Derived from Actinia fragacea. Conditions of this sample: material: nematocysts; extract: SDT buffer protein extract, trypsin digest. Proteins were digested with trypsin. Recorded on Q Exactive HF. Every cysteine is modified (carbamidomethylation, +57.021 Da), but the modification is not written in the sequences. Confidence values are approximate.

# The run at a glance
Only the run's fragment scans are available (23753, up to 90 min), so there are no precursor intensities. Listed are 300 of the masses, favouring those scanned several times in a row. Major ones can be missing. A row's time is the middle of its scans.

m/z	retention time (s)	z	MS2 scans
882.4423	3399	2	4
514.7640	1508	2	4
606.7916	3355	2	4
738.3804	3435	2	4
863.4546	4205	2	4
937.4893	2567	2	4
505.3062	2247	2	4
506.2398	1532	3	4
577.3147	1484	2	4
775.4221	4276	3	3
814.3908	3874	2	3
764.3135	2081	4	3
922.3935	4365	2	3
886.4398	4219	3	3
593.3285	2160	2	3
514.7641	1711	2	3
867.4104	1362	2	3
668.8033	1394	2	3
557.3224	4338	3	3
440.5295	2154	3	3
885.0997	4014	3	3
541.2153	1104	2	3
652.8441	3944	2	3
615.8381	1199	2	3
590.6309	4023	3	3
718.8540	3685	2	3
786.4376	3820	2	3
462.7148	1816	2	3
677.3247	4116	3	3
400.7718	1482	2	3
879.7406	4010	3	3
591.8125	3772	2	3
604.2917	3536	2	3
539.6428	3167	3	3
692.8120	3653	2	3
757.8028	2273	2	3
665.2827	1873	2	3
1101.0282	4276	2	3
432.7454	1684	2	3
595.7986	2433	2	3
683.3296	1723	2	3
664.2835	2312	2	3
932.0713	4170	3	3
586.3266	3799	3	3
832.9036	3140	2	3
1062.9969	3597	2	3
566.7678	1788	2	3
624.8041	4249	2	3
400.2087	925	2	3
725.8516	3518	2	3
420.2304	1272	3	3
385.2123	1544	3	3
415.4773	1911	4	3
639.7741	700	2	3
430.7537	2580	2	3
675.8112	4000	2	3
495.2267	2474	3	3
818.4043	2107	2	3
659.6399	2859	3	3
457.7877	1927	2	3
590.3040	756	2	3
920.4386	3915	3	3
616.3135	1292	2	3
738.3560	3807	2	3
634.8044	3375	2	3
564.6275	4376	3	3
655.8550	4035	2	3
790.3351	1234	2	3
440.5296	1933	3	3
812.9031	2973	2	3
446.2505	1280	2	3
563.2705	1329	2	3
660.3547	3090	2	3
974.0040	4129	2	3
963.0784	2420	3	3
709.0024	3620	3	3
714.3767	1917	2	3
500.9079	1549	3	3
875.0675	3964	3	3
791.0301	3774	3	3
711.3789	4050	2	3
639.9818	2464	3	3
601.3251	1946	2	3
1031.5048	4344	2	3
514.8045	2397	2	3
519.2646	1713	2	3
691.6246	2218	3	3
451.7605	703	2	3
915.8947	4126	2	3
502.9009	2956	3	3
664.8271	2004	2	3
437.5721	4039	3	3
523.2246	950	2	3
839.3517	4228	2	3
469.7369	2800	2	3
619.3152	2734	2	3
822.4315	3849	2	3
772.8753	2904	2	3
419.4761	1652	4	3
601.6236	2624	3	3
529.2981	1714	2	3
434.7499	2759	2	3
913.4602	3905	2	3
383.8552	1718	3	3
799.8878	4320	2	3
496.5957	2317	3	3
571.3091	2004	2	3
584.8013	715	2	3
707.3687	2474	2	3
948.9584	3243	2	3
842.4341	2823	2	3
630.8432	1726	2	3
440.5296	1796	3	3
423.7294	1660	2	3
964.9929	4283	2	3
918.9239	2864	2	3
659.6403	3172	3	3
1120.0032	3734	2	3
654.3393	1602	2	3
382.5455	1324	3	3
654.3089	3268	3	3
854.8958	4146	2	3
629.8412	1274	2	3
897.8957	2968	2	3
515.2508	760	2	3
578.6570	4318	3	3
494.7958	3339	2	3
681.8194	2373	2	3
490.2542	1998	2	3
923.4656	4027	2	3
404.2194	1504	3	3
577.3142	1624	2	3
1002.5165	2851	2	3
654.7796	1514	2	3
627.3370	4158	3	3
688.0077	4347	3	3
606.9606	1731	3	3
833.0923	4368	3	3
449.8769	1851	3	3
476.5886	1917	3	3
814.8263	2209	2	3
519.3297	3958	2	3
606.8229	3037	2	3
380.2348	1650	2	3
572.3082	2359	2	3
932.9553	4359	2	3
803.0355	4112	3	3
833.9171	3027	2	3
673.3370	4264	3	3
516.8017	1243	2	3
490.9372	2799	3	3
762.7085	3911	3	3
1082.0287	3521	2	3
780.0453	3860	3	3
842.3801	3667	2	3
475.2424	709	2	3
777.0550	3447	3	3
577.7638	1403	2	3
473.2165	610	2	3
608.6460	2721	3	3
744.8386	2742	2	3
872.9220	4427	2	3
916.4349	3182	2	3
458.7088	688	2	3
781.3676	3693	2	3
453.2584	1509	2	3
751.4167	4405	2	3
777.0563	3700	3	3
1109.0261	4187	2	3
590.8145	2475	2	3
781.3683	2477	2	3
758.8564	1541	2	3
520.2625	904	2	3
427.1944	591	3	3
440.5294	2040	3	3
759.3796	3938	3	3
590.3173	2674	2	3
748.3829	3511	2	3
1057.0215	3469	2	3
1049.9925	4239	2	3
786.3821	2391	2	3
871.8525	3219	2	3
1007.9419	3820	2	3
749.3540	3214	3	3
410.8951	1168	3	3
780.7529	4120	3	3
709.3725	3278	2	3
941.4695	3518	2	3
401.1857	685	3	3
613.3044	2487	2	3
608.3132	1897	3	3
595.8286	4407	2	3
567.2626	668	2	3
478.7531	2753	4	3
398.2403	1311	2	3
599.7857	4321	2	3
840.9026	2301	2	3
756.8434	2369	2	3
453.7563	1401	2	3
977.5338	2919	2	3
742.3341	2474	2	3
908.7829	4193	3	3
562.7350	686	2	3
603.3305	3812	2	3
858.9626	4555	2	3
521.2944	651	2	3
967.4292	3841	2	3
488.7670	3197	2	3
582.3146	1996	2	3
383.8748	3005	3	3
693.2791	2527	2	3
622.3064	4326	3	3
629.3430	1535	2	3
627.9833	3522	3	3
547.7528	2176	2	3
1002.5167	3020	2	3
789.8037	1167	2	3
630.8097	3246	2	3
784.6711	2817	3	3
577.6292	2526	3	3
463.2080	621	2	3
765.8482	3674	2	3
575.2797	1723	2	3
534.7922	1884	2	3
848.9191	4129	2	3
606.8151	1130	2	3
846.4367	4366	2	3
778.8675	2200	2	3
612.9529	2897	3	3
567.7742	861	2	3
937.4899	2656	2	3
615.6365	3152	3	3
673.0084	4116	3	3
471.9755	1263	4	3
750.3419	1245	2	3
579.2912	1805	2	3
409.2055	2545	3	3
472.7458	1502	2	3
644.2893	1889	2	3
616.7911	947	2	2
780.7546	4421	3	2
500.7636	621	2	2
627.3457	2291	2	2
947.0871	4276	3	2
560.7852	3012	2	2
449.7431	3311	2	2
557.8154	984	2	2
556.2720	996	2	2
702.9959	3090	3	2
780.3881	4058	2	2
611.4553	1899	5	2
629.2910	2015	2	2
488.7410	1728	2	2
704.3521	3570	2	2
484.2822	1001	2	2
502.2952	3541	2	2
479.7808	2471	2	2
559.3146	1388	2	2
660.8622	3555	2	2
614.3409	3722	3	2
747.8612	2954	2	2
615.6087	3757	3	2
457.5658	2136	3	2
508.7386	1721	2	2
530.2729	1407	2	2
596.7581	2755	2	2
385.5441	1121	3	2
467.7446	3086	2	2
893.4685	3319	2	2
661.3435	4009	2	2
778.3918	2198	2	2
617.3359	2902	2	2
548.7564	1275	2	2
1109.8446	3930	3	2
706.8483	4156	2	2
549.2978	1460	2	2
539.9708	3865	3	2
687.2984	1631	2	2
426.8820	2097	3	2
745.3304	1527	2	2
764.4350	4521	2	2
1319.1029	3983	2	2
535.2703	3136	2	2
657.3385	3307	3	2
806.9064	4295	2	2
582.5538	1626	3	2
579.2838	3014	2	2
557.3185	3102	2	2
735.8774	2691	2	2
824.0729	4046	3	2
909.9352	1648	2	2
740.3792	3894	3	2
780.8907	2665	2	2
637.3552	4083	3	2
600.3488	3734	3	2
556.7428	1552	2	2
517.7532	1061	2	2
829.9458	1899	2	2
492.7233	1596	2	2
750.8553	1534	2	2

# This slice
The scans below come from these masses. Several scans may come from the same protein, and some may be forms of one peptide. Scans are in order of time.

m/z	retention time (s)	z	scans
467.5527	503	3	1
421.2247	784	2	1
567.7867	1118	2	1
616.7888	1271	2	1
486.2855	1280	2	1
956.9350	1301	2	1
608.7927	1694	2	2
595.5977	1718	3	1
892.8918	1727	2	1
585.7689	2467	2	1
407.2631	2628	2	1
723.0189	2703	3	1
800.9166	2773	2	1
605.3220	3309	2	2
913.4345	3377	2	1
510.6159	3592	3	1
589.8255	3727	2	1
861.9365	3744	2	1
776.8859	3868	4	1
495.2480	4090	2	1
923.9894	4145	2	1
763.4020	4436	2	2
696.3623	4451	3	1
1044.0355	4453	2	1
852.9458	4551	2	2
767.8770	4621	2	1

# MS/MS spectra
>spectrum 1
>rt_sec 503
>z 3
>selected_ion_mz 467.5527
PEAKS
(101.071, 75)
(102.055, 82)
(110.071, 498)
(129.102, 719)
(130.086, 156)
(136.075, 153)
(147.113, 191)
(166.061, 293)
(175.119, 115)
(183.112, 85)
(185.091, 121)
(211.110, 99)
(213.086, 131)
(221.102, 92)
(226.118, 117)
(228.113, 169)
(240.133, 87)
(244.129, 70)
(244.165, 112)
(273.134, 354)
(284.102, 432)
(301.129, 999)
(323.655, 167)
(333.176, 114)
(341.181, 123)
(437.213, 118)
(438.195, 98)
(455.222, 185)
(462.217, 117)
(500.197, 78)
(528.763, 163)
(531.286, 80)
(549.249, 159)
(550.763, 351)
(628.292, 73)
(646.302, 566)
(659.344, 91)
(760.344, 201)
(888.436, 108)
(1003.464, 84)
Fragment annotation:
y1	147.11
y3	333.18
y4	462.22
y5	549.25
y6	646.30
y6^2	323.66
y7	760.34
y8	888.44
y9	1003.46
y10^2	550.76
b2	301.13
y1-18	129.10
y1-17	130.09
y6-18	628.29
a2	273.13
int(PS)	185.09
int(PD)	213.09
int(DK)	244.13
int(PDK)	341.18
int(PDKN)	455.22
int(PSEGE)	500.20
E immonium	102.06
H immonium	110.07
Y immonium	136.08
Call: YHPDKNPSEGEK
Posterior probability: 0.99
Other contenders: n/a
Source protein: DnaJ homolog subfamily A member 1 (LOC116301136, A0A6P8IH77, Actinia tenebrosa)

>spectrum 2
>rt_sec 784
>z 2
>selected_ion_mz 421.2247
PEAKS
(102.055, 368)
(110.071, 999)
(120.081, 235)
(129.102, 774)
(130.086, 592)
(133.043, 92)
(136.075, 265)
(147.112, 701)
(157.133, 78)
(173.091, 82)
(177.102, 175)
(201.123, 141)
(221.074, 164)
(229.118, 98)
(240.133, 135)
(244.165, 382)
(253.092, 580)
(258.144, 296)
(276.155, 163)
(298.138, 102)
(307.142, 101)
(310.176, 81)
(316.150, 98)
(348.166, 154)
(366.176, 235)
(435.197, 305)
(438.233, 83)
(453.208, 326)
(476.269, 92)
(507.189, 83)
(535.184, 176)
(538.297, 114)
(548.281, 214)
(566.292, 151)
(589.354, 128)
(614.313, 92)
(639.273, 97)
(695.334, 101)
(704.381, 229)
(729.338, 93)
Fragment annotation:
y1	147.11
y2	276.16
y4	476.27
y5	589.35
y6	704.38
b2	253.09
b3	366.18
b4	453.21
b5	566.29
b6	695.33
y1-18	129.10
y1-17	130.09
y2-18	258.14
b4-18	435.20
b5-18	548.28
a5	538.30
int(IS)	201.12
int(DI)	229.12
int(DIS-18)	298.14
int(DIS)	316.15
E immonium	102.06
H immonium	110.07
Call: HDISIEK
Posterior probability: 0.99
Other contenders: n/a
Source protein: Uncharacterized protein LOC116299197 (LOC116299197, A0A6P8I555, Actinia tenebrosa)

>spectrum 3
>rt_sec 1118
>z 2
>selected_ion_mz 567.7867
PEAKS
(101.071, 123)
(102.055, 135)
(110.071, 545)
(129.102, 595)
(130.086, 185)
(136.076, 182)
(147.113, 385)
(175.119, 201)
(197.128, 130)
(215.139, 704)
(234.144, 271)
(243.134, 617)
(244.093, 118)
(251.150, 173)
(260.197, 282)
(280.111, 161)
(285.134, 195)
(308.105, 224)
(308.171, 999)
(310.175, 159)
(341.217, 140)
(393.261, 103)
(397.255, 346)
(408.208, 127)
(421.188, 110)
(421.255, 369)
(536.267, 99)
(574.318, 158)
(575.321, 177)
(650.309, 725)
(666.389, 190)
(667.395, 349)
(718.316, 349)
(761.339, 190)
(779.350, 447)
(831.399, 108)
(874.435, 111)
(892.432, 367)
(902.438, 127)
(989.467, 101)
Fragment annotation:
y1	147.11
y2	234.14
y4	408.21
y6	536.27
y8	650.31
y9	779.35
y10	892.43
b2	243.13
y1-18	129.10
y1-17	130.09
y9-18	761.34
a1	102.06
a2	215.14
int(EGG)	244.09
Call: ELLEGGGASSSK
Posterior probability: 0.99
Other contenders: n/a
Source protein: FACT complex subunit SSRP1 (LOC116293980, A0A6P8HQF6, Actinia tenebrosa)

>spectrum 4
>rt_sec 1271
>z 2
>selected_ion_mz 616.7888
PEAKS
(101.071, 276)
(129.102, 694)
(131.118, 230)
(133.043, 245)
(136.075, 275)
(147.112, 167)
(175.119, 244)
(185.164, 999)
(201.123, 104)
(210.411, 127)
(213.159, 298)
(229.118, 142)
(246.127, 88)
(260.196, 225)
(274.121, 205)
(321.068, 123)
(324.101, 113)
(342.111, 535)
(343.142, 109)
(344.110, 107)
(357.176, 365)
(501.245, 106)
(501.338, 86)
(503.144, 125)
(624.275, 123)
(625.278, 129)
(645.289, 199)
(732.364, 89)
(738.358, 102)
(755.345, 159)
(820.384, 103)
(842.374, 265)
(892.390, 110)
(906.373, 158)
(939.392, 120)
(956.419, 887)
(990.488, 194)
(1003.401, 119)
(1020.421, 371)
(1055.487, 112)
Fragment annotation:
y1	175.12
y3	501.25
y7	906.37
y8	1020.42
b2	213.16
y6-64	755.35
y7-64	842.37
y8-64	956.42
y8-17	1003.40
y9-64	1055.49
a2	185.16
Y immonium	136.08
Call: IVNSGNM[+15.9949]YYR
Posterior probability: 0.90
Other contenders: n/a
Source protein: Uncharacterized protein LOC116287621 (LOC116287621, A0A6P8HCB9, Actinia tenebrosa)

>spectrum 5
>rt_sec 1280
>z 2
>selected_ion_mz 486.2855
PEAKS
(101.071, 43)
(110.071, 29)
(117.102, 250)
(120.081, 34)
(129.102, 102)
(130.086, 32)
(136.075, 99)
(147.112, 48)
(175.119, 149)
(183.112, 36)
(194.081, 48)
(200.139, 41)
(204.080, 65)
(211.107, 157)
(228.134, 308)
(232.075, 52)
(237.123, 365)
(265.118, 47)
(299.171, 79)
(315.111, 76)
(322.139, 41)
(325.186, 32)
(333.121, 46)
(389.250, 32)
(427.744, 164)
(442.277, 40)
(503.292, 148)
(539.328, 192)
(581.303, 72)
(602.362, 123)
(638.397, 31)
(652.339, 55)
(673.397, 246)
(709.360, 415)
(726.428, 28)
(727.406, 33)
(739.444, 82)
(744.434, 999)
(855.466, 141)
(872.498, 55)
Fragment annotation:
y1	175.12
y3	389.25
y4	503.29
y5	602.36
y6	673.40
y7	744.43
y8	872.50
b2	228.13
b3	299.17
y7-18	726.43
y7-17	727.41
y8-17	855.47
y8-18^2	427.74
b2-17	211.11
a2	200.14
Q immonium	101.07
Call: VQAAVNTLR
Posterior probability: 0.99
Other contenders: n/a
Source protein: Ubiquitin-like modifier-activating enzyme 5 (LOC116299809, A0A6P8I8J4, Actinia tenebrosa)
Probable co-eluting peptide: CATVPPAVR (2+, m/z 485.76): b2 232.08, b3 333.12, y4 442.28, y5 539.33, y6 638.40, y7 739.44

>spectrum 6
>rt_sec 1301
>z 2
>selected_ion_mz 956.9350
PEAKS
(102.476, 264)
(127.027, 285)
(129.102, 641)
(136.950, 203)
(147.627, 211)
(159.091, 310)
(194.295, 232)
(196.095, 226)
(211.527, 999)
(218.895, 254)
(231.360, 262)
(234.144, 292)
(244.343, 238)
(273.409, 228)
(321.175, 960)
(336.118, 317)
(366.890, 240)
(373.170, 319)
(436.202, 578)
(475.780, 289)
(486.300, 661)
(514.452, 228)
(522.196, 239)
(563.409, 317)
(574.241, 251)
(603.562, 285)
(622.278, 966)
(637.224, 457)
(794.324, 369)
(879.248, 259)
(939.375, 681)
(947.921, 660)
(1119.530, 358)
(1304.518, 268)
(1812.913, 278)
Fragment annotation:
y4	486.30
y9	1119.53
b3	373.17
b5	574.24
b7	794.32
y1-18	129.10
b8-18	939.38
p-18^2	947.92
Call: KEDNSGYYGYYSPNKK
Posterior probability: 0.90
Other contenders: n/a
Source protein: Uncharacterized protein LOC116287621 (LOC116287621, A0A6P8HCB9, Actinia tenebrosa)

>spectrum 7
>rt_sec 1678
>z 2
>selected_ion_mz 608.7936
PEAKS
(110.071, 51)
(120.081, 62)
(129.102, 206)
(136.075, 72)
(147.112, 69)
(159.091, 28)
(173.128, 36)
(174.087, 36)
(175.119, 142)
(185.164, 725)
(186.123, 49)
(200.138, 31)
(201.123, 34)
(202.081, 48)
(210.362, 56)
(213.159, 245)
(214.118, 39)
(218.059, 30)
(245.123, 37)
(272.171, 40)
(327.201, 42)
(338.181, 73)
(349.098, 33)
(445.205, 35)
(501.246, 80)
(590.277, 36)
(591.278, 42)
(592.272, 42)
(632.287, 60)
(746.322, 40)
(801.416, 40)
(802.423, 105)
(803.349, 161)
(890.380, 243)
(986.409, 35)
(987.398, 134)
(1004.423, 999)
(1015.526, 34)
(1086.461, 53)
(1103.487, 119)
Compared with scan 4, the neutral mass is about 15.99 Da lighter. Recurring here: that scan's b2, y1 and y3. Moved by the same mass: that scan's y7 to 890.38, y8 to 1004.42.
Fragment annotation:
y1	175.12
y2	338.18
y3	501.25
y4	632.29
y5	746.32
y6	803.35
y7	890.38
y8	1004.42
y9	1103.49
b2	213.16
b3	327.20
y8-18	986.41
y8-17	987.40
y9-17	1086.46
a2	185.16
int(NS-28)	174.09
int(VN-28)	186.12
int(NS)	202.08
int(VN)	214.12
Y immonium	136.08
Call: IVNSGNMYYR
Posterior probability: 0.99
Other contenders: n/a
Source protein: Uncharacterized protein LOC116287621 (LOC116287621, A0A6P8HCB9, Actinia tenebrosa)

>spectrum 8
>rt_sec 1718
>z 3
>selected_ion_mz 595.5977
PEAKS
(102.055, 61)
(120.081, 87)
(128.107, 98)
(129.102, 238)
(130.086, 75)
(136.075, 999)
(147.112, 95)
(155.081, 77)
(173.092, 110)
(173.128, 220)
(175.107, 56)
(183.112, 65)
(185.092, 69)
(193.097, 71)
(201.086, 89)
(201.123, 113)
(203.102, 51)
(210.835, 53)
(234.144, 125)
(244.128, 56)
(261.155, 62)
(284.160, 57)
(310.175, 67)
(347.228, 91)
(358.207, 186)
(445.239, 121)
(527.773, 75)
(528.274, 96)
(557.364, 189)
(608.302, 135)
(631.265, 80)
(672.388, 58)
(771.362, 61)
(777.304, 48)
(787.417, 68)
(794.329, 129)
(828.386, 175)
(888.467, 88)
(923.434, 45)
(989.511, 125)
Fragment annotation:
y1	147.11
y2	261.16
y3	358.21
y4	445.24
y5	608.30
y6	771.36
y7	828.39
b6	631.27
b7	794.33
y1-18	129.10
y1-17	130.09
y2-17	244.13
b7-17	777.30
int(SP)	185.09
E immonium	102.06
Y immonium	136.08
Call: KEDNSGYYGYYSPNK
Posterior probability: 0.99
Other contenders: n/a
Source protein: Uncharacterized protein LOC116287621 (LOC116287621, A0A6P8HCB9, Actinia tenebrosa)
Probable co-eluting peptide: VTTTDDPIISK (2+, m/z 595.32): b2 201.12, y2 234.14, y3 347.23, y5 557.36, y6 672.39, y7 787.42, y8 888.47, y9 989.51

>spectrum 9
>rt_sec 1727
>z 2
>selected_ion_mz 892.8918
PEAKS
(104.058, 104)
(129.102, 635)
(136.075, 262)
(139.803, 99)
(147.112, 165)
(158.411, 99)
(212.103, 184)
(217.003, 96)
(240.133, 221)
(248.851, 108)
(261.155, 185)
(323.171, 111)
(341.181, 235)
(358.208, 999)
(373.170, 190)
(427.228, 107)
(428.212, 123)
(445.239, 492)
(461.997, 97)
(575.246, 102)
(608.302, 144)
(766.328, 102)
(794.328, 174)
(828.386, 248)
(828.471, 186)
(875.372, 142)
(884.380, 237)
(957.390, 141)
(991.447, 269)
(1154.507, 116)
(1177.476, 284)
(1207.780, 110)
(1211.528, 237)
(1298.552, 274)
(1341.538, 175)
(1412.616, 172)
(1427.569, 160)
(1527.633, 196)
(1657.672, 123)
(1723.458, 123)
The same neutral mass as scan 8, at another charge and at about the same time. Recurring here: that scan's b7, y1, y2, y3, y4, y5 and y7.
Fragment annotation:
y1	147.11
y2	261.16
y3	358.21
y4	445.24
y5	608.30
y7	828.39
y8	991.45
y9	1154.51
y10	1211.53
y12	1412.62
y13	1527.63
b3	373.17
b7	794.33
b8	957.39
b10	1177.48
b12	1427.57
y1-18	129.10
y3-17	341.18
y4-18	427.23
y4-17	428.21
b2-18	240.13
a7	766.33
p-17^2	884.38
int(PN)	212.10
Y immonium	136.08
Call: KEDNSGYYGYYSPNK
Posterior probability: 0.99
Other contenders: n/a
Source protein: Uncharacterized protein LOC116287621 (LOC116287621, A0A6P8HCB9, Actinia tenebrosa)

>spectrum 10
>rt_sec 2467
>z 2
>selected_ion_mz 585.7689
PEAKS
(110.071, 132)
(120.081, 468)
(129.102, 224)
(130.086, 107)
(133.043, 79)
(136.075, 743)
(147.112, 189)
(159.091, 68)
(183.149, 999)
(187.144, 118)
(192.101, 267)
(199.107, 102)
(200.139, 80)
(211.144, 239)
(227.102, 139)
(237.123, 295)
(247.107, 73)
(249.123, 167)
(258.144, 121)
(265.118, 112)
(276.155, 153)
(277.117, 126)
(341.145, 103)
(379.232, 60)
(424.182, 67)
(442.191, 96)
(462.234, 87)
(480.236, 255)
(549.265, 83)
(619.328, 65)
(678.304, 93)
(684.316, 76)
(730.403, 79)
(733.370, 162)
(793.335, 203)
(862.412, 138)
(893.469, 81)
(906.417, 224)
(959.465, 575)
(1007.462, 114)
Fragment annotation:
y1	147.11
y2	276.16
y3	462.23
y4	549.27
y5	678.30
y6	793.34
y7	906.42
y8	1007.46
b2	265.12
y1-18	129.10
y1-17	130.09
y2-18	258.14
b2-18	247.11
a2	237.12
Y immonium	136.08
W immonium	159.09
Call: YTIDESWEK
Posterior probability: 0.99
Other contenders: n/a
Source protein: Uncharacterized protein LOC116308215 (LOC116308215, A0A6P8J463, Actinia tenebrosa)

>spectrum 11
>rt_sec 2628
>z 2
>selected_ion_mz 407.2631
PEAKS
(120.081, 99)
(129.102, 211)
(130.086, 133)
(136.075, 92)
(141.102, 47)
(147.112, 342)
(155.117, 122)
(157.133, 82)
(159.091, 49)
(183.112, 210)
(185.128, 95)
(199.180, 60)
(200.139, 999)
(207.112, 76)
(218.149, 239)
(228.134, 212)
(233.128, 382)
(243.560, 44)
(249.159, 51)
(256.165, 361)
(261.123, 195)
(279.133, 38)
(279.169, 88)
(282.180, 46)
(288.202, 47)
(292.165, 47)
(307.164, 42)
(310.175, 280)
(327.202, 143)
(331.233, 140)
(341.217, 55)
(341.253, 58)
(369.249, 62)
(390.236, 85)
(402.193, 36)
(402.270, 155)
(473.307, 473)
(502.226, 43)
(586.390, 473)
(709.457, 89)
Fragment annotation:
y1	147.11
y2	218.15
y3	331.23
y4	402.27
y5	473.31
y6	586.39
b2	228.13
b3	341.22
y1-18	129.10
y1-17	130.09
a2	200.14
int(IA-28)	157.13
int(IA)	185.13
int(IAA)	256.17
int(AALA)	327.20
int(LIAA)	369.25
Call: NLIAALAK
Posterior probability: 0.99
Other contenders: n/a
Source protein: Uncharacterized protein LOC116305028 (LOC116305028, A0A6P8IUU8, Actinia tenebrosa)

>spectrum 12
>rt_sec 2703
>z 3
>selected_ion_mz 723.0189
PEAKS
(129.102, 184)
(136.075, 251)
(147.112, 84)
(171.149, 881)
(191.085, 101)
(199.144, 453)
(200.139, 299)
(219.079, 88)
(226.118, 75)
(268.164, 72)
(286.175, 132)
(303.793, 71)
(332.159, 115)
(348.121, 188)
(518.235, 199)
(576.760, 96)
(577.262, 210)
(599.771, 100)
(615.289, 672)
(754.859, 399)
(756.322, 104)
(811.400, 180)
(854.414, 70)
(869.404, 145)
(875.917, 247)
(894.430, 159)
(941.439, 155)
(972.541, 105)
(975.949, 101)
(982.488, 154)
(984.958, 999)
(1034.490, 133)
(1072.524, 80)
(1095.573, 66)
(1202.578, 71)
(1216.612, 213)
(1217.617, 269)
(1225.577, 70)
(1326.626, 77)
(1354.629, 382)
Fragment annotation:
y1	147.11
y5	518.24
y6	615.29
y14^2	754.86
y15^2	811.40
y16^2	875.92
y17^2	941.44
y18^2	984.96
y19^2	1034.49
b2	199.14
b3	286.18
y1-18	129.10
y18-18^2	975.95
b3-18	268.16
a2	171.15
int(SM-28)	191.09
int(SM)	219.08
int(SME)	348.12
Call: VVSMEIPRPVEGEEPPGCGK
Posterior probability: 0.90
Other contenders: n/a
Source protein: Splicing factor U2AF subunit (LOC116304074, A0A6P8IR46, Actinia tenebrosa)

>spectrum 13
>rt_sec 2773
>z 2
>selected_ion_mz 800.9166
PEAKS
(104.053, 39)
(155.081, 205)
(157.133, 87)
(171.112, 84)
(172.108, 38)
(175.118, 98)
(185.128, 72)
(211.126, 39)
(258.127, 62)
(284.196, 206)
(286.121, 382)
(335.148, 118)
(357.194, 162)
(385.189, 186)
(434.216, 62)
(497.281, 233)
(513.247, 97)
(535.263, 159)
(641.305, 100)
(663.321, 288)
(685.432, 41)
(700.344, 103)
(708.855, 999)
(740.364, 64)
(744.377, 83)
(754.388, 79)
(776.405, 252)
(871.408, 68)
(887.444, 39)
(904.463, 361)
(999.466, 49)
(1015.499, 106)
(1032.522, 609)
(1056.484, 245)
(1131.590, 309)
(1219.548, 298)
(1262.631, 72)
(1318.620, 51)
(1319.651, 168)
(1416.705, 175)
Fragment annotation:
y1	175.12
y2	335.15
y3	434.22
y4	535.26
y5	663.32
y6	776.41
y7	904.46
y8	1032.52
y9	1131.59
y10	1262.63
y11	1319.65
y12	1416.71
y12^2	708.86
y13^2	744.38
b2	185.13
y7-17	887.44
y8-17	1015.50
y12-17^2	700.34
a2	157.13
int(PG)	155.08
int(PGM)	286.12
int(PGMV)	385.19
int(PGMVQ)	513.25
int(PGMVQQ)	641.31
M immonium	104.05
Call: IAPGMVQQIQTVCR
Posterior probability: 0.99
Other contenders: n/a
Source protein: DnaJ homolog subfamily A member 1 (LOC116301136, A0A6P8IH77, Actinia tenebrosa)

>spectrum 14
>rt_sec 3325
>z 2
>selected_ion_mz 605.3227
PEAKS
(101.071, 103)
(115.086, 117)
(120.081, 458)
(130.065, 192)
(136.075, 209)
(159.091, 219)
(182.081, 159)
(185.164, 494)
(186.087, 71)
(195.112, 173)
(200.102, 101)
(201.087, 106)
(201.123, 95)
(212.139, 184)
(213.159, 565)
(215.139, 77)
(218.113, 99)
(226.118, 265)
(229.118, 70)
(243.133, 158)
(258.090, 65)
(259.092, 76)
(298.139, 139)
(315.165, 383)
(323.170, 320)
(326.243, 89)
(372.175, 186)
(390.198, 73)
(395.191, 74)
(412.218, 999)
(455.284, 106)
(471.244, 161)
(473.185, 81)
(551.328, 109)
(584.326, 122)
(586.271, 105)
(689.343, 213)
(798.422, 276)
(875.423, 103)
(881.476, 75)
Fragment annotation:
y2	218.11
y3	315.17
y4	412.22
b2	213.16
b3	326.24
b4	455.28
b5	584.33
b7	798.42
y2-18	200.10
y2-17	201.09
y3-17	298.14
y4-17	395.19
a2	185.16
int(PP)	195.11
int(EV-28)	201.12
int(IE-28)	215.14
int(PQ)	226.12
int(EV)	229.12
int(IE)	243.13
int(EE)	259.09
int(PPQ)	323.17
int(IEE)	372.18
int(VIEE)	471.24
int(EEVD)	473.19
Q immonium	101.07
Call: IVIEEVDPPQA
Posterior probability: 0.99
Other contenders: n/a
Source protein: Collagen triple helix repeat-containing protein 1-like isoform X1 (LOC116299075, A0A6P8I4T5, Actinia tenebrosa)

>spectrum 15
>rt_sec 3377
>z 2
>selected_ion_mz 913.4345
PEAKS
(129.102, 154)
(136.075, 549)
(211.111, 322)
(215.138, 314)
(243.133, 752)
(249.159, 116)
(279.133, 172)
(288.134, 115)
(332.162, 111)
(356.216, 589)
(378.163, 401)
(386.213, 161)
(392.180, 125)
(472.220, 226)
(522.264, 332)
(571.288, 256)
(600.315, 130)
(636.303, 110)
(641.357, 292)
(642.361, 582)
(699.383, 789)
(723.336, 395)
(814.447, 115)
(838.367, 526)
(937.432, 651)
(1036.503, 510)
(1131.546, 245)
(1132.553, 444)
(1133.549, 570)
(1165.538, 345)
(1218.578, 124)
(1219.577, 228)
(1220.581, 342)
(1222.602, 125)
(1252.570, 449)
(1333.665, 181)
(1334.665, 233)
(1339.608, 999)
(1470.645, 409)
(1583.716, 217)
Fragment annotation:
y4	522.26
y5	636.30
y6	723.34
y7	838.37
y8	937.43
y9	1036.50
y10	1165.54
y11	1252.57
y12	1339.61
y13	1470.65
y14	1583.72
b2	243.13
b3	356.22
a2	215.14
int(LMS)	332.16
Y immonium	136.08
Call: IELMSSEVVDSNPYSR
Posterior probability: 0.99
Other contenders: n/a
Source protein: Ubiquitin-like modifier-activating enzyme 5 (LOC116299809, A0A6P8I8J4, Actinia tenebrosa)

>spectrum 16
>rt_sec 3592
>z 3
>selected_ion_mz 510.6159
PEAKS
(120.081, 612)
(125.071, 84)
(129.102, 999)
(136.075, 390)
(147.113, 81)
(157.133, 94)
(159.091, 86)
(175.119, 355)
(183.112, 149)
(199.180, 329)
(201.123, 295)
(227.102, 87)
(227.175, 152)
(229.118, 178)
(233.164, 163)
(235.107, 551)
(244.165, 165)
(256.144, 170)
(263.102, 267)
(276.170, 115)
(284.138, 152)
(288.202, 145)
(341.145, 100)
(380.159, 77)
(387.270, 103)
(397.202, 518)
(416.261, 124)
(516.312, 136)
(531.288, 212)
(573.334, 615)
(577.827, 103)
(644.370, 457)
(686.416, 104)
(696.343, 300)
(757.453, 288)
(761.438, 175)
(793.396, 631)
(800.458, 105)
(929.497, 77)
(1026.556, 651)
Fragment annotation:
y1	175.12
y2	288.20
y3	387.27
y4	516.31
y5	573.33
y6	686.42
y7	800.46
y8	929.50
y9	1026.56
y10^2	577.83
b2	229.12
a2	201.12
int(PEN)	341.15
F immonium	120.08
Call: LDFKPENLGEVLR
Posterior probability: 0.99
Other contenders: n/a
Source protein: Transmembrane 9 superfamily member (LOC116294763, A0A6P8HST3, Actinia tenebrosa)

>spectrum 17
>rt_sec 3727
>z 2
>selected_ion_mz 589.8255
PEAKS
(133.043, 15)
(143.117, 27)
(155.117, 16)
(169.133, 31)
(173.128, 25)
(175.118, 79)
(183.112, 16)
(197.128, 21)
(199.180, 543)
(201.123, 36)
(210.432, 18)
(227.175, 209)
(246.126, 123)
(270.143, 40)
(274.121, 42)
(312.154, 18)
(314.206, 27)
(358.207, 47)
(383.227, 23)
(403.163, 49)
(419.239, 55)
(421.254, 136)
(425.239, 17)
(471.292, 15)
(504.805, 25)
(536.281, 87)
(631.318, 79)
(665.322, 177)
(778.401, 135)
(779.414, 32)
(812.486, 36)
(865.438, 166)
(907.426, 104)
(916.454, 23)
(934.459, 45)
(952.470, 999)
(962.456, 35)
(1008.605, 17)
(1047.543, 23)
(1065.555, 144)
Fragment annotation: nothing assigned
Call: none found

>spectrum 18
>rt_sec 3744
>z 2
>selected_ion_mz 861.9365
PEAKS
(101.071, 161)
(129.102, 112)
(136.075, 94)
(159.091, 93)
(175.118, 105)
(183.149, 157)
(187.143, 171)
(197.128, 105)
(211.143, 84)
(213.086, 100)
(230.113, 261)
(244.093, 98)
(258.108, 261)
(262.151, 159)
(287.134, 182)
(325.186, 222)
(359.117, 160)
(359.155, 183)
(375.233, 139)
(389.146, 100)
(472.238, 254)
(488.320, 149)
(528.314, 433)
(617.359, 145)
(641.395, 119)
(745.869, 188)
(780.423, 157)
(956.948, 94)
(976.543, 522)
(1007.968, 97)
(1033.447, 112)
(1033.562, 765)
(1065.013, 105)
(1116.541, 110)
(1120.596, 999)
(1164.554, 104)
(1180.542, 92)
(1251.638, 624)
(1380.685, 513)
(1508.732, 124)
Fragment annotation:
y1	175.12
y2	262.15
y3	375.23
y4	488.32
y5	617.36
y6	780.42
y8	976.54
y9	1033.56
y10	1120.60
y11	1251.64
y12	1380.69
y13	1508.73
b4	472.24
y13-18^2	745.87
b2-18	197.13
b3-18	325.19
a2	187.14
int(TQ)	230.11
int(QE)	258.11
int(TQE)	359.16
int(QEM)	389.15
Q immonium	101.07
Y immonium	136.08
Call: ITQEMSGPVYEIISR
Posterior probability: 0.99
Other contenders: n/a
Source protein: FACT complex subunit SSRP1 (LOC116293980, A0A6P8HQF6, Actinia tenebrosa)

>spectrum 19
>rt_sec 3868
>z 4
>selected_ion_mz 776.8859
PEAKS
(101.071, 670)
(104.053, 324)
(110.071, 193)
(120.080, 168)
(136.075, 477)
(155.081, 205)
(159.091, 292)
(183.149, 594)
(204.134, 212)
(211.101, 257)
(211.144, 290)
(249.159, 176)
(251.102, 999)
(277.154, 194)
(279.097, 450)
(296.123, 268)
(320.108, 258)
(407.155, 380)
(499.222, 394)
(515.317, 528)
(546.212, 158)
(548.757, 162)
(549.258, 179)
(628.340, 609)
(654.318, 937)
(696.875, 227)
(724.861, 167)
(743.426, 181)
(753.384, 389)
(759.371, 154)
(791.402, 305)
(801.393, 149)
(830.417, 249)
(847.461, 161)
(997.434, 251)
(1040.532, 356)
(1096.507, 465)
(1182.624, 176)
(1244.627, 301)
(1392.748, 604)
Fragment annotation:
y6	654.32
y7	753.38
y10	1040.53
y14	1392.75
y14^2	696.88
y25^2	1244.63
b2	279.10
b3	407.16
a2	251.10
int(PG)	155.08
int(PI-28)	183.15
int(PI)	211.14
Q immonium	101.07
M immonium	104.05
H immonium	110.07
Y immonium	136.08
Call: DYQPIPGMSETASVHVPGVVSTVVPDSAHK
Posterior probability: 0.60
Other contenders: n/a
Source protein: Splicing factor U2AF subunit (LOC116304074, A0A6P8IR46, Actinia tenebrosa), if the peptide is right

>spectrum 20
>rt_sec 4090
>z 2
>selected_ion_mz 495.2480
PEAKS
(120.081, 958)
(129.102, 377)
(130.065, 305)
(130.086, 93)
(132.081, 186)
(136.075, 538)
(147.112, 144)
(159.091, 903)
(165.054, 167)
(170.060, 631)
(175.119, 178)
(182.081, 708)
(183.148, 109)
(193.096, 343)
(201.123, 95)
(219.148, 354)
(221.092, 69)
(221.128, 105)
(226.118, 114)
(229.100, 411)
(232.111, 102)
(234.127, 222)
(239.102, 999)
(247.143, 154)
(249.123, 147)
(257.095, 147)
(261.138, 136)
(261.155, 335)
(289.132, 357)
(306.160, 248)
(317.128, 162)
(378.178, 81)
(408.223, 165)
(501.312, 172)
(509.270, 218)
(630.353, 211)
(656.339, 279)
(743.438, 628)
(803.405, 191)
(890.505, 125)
Fragment annotation:
y1	147.11
y2	261.16
y3	408.22
y4	509.27
y5	656.34
y6	803.41
y1-18	129.10
y1-17	130.09
a2	306.16
F immonium	120.08
W immonium	159.09
Call: WFFTFNK
Posterior probability: 0.99
Other contenders: n/a
Source protein: Collagen triple helix repeat-containing protein 1-like isoform X1 (LOC116299075, A0A6P8I4T5, Actinia tenebrosa)

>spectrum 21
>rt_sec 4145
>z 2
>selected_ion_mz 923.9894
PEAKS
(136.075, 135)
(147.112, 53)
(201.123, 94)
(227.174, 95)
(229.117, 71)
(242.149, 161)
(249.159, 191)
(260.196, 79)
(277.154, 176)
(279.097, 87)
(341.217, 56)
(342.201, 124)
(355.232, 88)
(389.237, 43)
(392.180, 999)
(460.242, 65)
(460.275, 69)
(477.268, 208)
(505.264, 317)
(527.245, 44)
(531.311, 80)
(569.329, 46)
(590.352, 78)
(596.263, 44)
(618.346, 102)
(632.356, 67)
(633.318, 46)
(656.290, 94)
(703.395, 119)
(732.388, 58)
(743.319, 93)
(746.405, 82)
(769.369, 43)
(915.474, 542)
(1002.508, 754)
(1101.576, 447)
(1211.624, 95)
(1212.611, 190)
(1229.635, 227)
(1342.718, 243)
Fragment annotation:
y1	147.11
y2	260.20
y3	389.24
y4	460.28
y5	531.31
y6	632.36
y7	703.40
y9	915.47
y10	1002.51
y11	1101.58
y12	1229.64
y13	1342.72
b2	277.15
b3	392.18
b4	505.26
b5	618.35
b6	746.41
y12-18	1211.62
y12-17	1212.61
a2	249.16
a4	477.27
a5	590.35
int(DI-28)	201.12
int(IL)	227.17
int(DI)	229.12
int(LQ)	242.15
int(YD)	279.10
int(LQV)	341.22
int(DIL)	342.20
int(ILQ)	355.23
int(PDATAA)	527.25
Y immonium	136.08
Call: LYDILQVSPDATAAEIK
Posterior probability: 0.99
Other contenders: n/a
Source protein: DnaJ homolog subfamily A member 1 (LOC116301136, A0A6P8IH77, Actinia tenebrosa)

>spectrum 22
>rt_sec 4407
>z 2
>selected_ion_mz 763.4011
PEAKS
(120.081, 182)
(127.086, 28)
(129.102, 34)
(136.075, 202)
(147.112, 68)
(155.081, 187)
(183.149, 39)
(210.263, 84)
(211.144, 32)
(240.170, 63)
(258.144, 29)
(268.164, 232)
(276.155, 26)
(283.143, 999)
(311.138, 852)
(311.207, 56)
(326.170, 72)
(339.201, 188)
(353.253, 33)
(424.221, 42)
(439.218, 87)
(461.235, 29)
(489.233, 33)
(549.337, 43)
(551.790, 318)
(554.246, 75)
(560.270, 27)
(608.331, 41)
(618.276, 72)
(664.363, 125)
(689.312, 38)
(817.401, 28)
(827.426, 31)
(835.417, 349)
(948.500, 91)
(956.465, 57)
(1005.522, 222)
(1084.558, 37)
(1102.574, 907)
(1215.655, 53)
Fragment annotation:
y1	147.11
y2	276.16
y3	439.22
y4	554.25
y7	835.42
y8	948.50
y9	1005.52
y10	1102.57
y10^2	551.79
y11	1215.66
y11^2	608.33
b2	311.14
b3	424.22
y1-18	129.10
y2-18	258.14
y7-18	817.40
y10-18	1084.56
a2	283.14
int(PG-28)	127.09
int(PG)	155.08
int(LP-28)	183.15
int(LP)	211.14
int(LPG)	268.16
int(PID)	326.17
int(PGIA)	339.20
int(PIDY)	489.23
int(PGIAPI)	549.34
int(PIDYE)	618.28
F immonium	120.08
Y immonium	136.08
Call: FYLPGIAPIDYEK
Posterior probability: 0.99
Other contenders: n/a
Source protein: Transmembrane 9 superfamily member (LOC116294763, A0A6P8HST3, Actinia tenebrosa)

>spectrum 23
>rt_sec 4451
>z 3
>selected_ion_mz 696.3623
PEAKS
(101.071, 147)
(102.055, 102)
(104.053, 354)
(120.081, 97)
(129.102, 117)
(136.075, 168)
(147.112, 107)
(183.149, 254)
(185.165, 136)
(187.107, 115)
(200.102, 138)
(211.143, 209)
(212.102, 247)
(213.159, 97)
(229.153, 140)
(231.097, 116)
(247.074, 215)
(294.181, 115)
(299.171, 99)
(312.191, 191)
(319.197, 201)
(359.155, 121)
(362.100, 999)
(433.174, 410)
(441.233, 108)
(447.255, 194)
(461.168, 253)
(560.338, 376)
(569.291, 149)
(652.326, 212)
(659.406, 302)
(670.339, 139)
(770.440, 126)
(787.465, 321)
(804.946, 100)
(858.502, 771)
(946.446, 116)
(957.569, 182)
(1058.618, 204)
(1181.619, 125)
Fragment annotation:
y1	147.11
y3	319.20
y4	447.26
y5	560.34
y6	659.41
y7	787.47
y8	858.50
y9	957.57
y10	1058.62
b2	247.07
b3	362.10
b4	461.17
y1-18	129.10
y7-17	770.44
y15-18^2	804.95
a4	433.17
int(PI-28)	183.15
int(VI-28)	185.17
int(AQ)	200.10
int(PI)	211.14
int(VI)	213.16
int(TE)	231.10
int(PIT-18)	294.18
int(VAQ)	299.17
int(PIT)	312.19
int(TEQ)	359.16
int(PITE)	441.23
int(PITEQ)	569.29
int(PITEQT)	670.34
Q immonium	101.07
E immonium	102.06
M immonium	104.05
Call: MDDVPITEQTVAQVIQTAK
Posterior probability: 0.99
Other contenders: n/a
Source protein: Coatomer subunit zeta (LOC116293720, A0A6P8HWK7, Actinia tenebrosa)

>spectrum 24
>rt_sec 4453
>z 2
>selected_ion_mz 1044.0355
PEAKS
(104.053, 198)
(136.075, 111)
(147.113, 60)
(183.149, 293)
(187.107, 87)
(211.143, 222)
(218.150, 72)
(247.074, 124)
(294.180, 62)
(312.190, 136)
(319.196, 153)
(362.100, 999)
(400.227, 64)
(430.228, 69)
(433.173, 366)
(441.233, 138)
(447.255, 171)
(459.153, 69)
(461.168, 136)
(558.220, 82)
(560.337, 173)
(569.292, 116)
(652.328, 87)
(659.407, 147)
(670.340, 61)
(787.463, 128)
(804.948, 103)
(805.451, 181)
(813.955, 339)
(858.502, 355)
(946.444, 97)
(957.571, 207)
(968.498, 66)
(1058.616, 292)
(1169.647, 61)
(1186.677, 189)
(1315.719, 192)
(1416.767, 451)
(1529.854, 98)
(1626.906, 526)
Same neutral mass as scan 23, at another charge and at about the same time. The peaks in common include scan 23's y3, y4, y5, y6, y7, y8, y9 and y10.
Fragment annotation:
y1	147.11
y2	218.15
y3	319.20
y4	447.26
y5	560.34
y6	659.41
y7	787.46
y8	858.50
y9	957.57
y10	1058.62
y11	1186.68
y12	1315.72
y13	1416.77
y14	1529.85
y15	1626.91
y15^2	813.96
b2	247.07
b3	362.10
b4	461.17
b5	558.22
y4-17	430.23
y11-17	1169.65
y15-18^2	804.95
a4	433.17
int(PI-28)	183.15
int(PI)	211.14
int(PIT-18)	294.18
int(PIT)	312.19
int(PITE)	441.23
int(PITEQ)	569.29
int(PITEQT)	670.34
M immonium	104.05
y15-18^2 13C	805.45
Call: MDDVPITEQTVAQVIQTAK
Posterior probability: 0.99
Other contenders: n/a
Source protein: Coatomer subunit zeta (LOC116293720, A0A6P8HWK7, Actinia tenebrosa)

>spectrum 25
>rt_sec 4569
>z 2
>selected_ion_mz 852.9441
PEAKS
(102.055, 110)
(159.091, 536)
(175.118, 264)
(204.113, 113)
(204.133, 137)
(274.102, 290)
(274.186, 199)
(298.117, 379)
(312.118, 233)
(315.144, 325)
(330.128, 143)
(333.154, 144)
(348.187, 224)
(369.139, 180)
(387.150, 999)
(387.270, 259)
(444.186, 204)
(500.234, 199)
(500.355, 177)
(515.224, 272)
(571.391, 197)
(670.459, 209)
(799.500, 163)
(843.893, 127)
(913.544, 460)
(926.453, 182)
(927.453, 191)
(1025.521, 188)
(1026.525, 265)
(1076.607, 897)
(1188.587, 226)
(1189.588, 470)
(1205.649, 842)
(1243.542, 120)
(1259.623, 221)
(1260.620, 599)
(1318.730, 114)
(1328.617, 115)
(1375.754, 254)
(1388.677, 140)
Fragment annotation:
y1	175.12
y2	274.19
y3	387.27
y4	500.36
y5	571.39
y6	670.46
y7	799.50
y8	913.54
y9	1076.61
y10	1205.65
y11	1318.73
y12	1375.75
b3	330.13
b4	387.15
b5	500.23
b3-18	312.12
b4-18	369.14
int(SEG)	274.10
E immonium	102.06
Call: [+42.0106]-ASEGLEYNEVALLVR
Posterior probability: 0.99
Other contenders: n/a
Source protein: FACT complex subunit SSRP1 (LOC116293980, A0A6P8HQF6, Actinia tenebrosa)

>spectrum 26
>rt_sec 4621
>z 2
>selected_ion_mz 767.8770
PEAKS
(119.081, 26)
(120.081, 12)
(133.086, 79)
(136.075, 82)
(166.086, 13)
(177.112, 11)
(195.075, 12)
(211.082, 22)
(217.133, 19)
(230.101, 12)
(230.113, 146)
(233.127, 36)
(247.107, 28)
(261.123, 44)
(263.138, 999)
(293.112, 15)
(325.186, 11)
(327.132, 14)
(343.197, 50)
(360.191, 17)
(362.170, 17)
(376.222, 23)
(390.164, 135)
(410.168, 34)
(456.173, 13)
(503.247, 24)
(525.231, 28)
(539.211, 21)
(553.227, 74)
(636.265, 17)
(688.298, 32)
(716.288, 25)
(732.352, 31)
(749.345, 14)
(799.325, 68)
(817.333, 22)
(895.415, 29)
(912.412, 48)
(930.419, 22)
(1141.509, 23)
Fragment annotation:
y1	166.09
y2	263.14
y3	376.22
b2	230.11
b3	343.20
b6	732.35
b7	895.42
b3-18	325.19
b9-18	1141.51
int(PY-28)	233.13
int(PY)	261.12
int(YE)	293.11
int(YY)	327.13
int(PYE)	390.16
int(YEY)	456.17
int(LPYE)	503.25
int(PYEY)	553.23
int(PYEYY)	716.29
int(PYEYYT)	817.33
F immonium	120.08
Y immonium	136.08
Call: TQLPYEYYTLPF
Posterior probability: 0.99
Other contenders: n/a
Source protein: Transmembrane 9 superfamily member (LOC116294763, A0A6P8HST3, Actinia tenebrosa)

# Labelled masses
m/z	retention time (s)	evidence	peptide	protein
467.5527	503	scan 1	YHPDKNPSEGEK	DnaJ homolog subfamily A member 1 (A0A6P8IH77)
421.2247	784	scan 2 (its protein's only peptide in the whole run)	HDISIEK	Uncharacterized protein LOC116299197 (A0A6P8I555) (rests on one peptide)
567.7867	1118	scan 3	ELLEGGGASSSK	FACT complex subunit SSRP1 (A0A6P8HQF6)
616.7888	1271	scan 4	IVNSGNM[+15.9949]YYR	Uncharacterized protein LOC116287621 (A0A6P8HCB9)
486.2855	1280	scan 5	VQAAVNTLR	Ubiquitin-like modifier-activating enzyme 5 (A0A6P8I8J4)
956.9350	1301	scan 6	KEDNSGYYGYYSPNKK	Uncharacterized protein LOC116287621 (A0A6P8HCB9)
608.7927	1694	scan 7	IVNSGNMYYR	Uncharacterized protein LOC116287621 (A0A6P8HCB9)
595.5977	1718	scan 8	KEDNSGYYGYYSPNK	Uncharacterized protein LOC116287621 (A0A6P8HCB9)
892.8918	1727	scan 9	KEDNSGYYGYYSPNK	Uncharacterized protein LOC116287621 (A0A6P8HCB9)
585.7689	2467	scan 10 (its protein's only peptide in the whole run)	YTIDESWEK	Uncharacterized protein LOC116308215 (A0A6P8J463) (rests on one peptide)
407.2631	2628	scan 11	NLIAALAK	Uncharacterized protein LOC116305028 (A0A6P8IUU8)
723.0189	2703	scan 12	VVSMEIPRPVEGEEPPGCGK	Splicing factor U2AF subunit (A0A6P8IR46)
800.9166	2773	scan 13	IAPGMVQQIQTVCR	DnaJ homolog subfamily A member 1 (A0A6P8IH77)
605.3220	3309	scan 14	IVIEEVDPPQA	Collagen triple helix repeat-containing protein 1-like isoform X1 (A0A6P8I4T5)
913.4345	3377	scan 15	IELMSSEVVDSNPYSR	Ubiquitin-like modifier-activating enzyme 5 (A0A6P8I8J4)
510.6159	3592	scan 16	LDFKPENLGEVLR	Transmembrane 9 superfamily member (A0A6P8HST3)
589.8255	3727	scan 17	unknown	-
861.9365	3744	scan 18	ITQEMSGPVYEIISR	FACT complex subunit SSRP1 (A0A6P8HQF6)
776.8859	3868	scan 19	DYQPIPGMSETASVHVPGVVSTVVPDSAHK (uncertain)	Splicing factor U2AF subunit (A0A6P8IR46), if the peptide is right
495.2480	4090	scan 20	WFFTFNK	Collagen triple helix repeat-containing protein 1-like isoform X1 (A0A6P8I4T5)
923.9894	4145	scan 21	LYDILQVSPDATAAEIK	DnaJ homolog subfamily A member 1 (A0A6P8IH77)
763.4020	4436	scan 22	FYLPGIAPIDYEK	Transmembrane 9 superfamily member (A0A6P8HST3)
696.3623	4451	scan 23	MDDVPITEQTVAQVIQTAK	Coatomer subunit zeta (A0A6P8HWK7)
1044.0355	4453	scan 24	MDDVPITEQTVAQVIQTAK	Coatomer subunit zeta (A0A6P8HWK7)
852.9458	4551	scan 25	[+42.0106]-ASEGLEYNEVALLVR	FACT complex subunit SSRP1 (A0A6P8HQF6)
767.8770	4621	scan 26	TQLPYEYYTLPF	Transmembrane 9 superfamily member (A0A6P8HST3)

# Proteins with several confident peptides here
- Scans 1, 13 and 21: 3 peptides of DnaJ homolog subfamily A member 1 (LOC116301136, A0A6P8IH77, Actinia tenebrosa). These scans cover residues 7-23, 33-44 and 165-178 of its 358 residues.
- Scans 3, 18 and 25: 3 peptides of FACT complex subunit SSRP1 (LOC116293980, A0A6P8HQF6, Actinia tenebrosa). These scans cover residues 2-16, 305-319 and 634-645 of its 728 residues.
- Scans 4, 6, 7, 8 and 9: 3 peptides of Uncharacterized protein LOC116287621 (LOC116287621, A0A6P8HCB9, Actinia tenebrosa). These scans cover residues 112-127 and 171-180 of its 192 residues.
- Scans 5 and 15: 2 peptides of Ubiquitin-like modifier-activating enzyme 5 (LOC116299809, A0A6P8I8J4, Actinia tenebrosa). These scans cover residues 33-48 and 121-129 of its 402 residues.
- Scans 14 and 20: 2 peptides of Collagen triple helix repeat-containing protein 1-like isoform X1 (LOC116299075, A0A6P8I4T5, Actinia tenebrosa). These scans cover residues 97-103 and 174-184 of its 184 residues.
- Scans 16, 22 and 26: 3 peptides of Transmembrane 9 superfamily member (LOC116294763, A0A6P8HST3, Actinia tenebrosa). These scans cover residues 34-46, 62-73 and 79-91 of its 640 residues.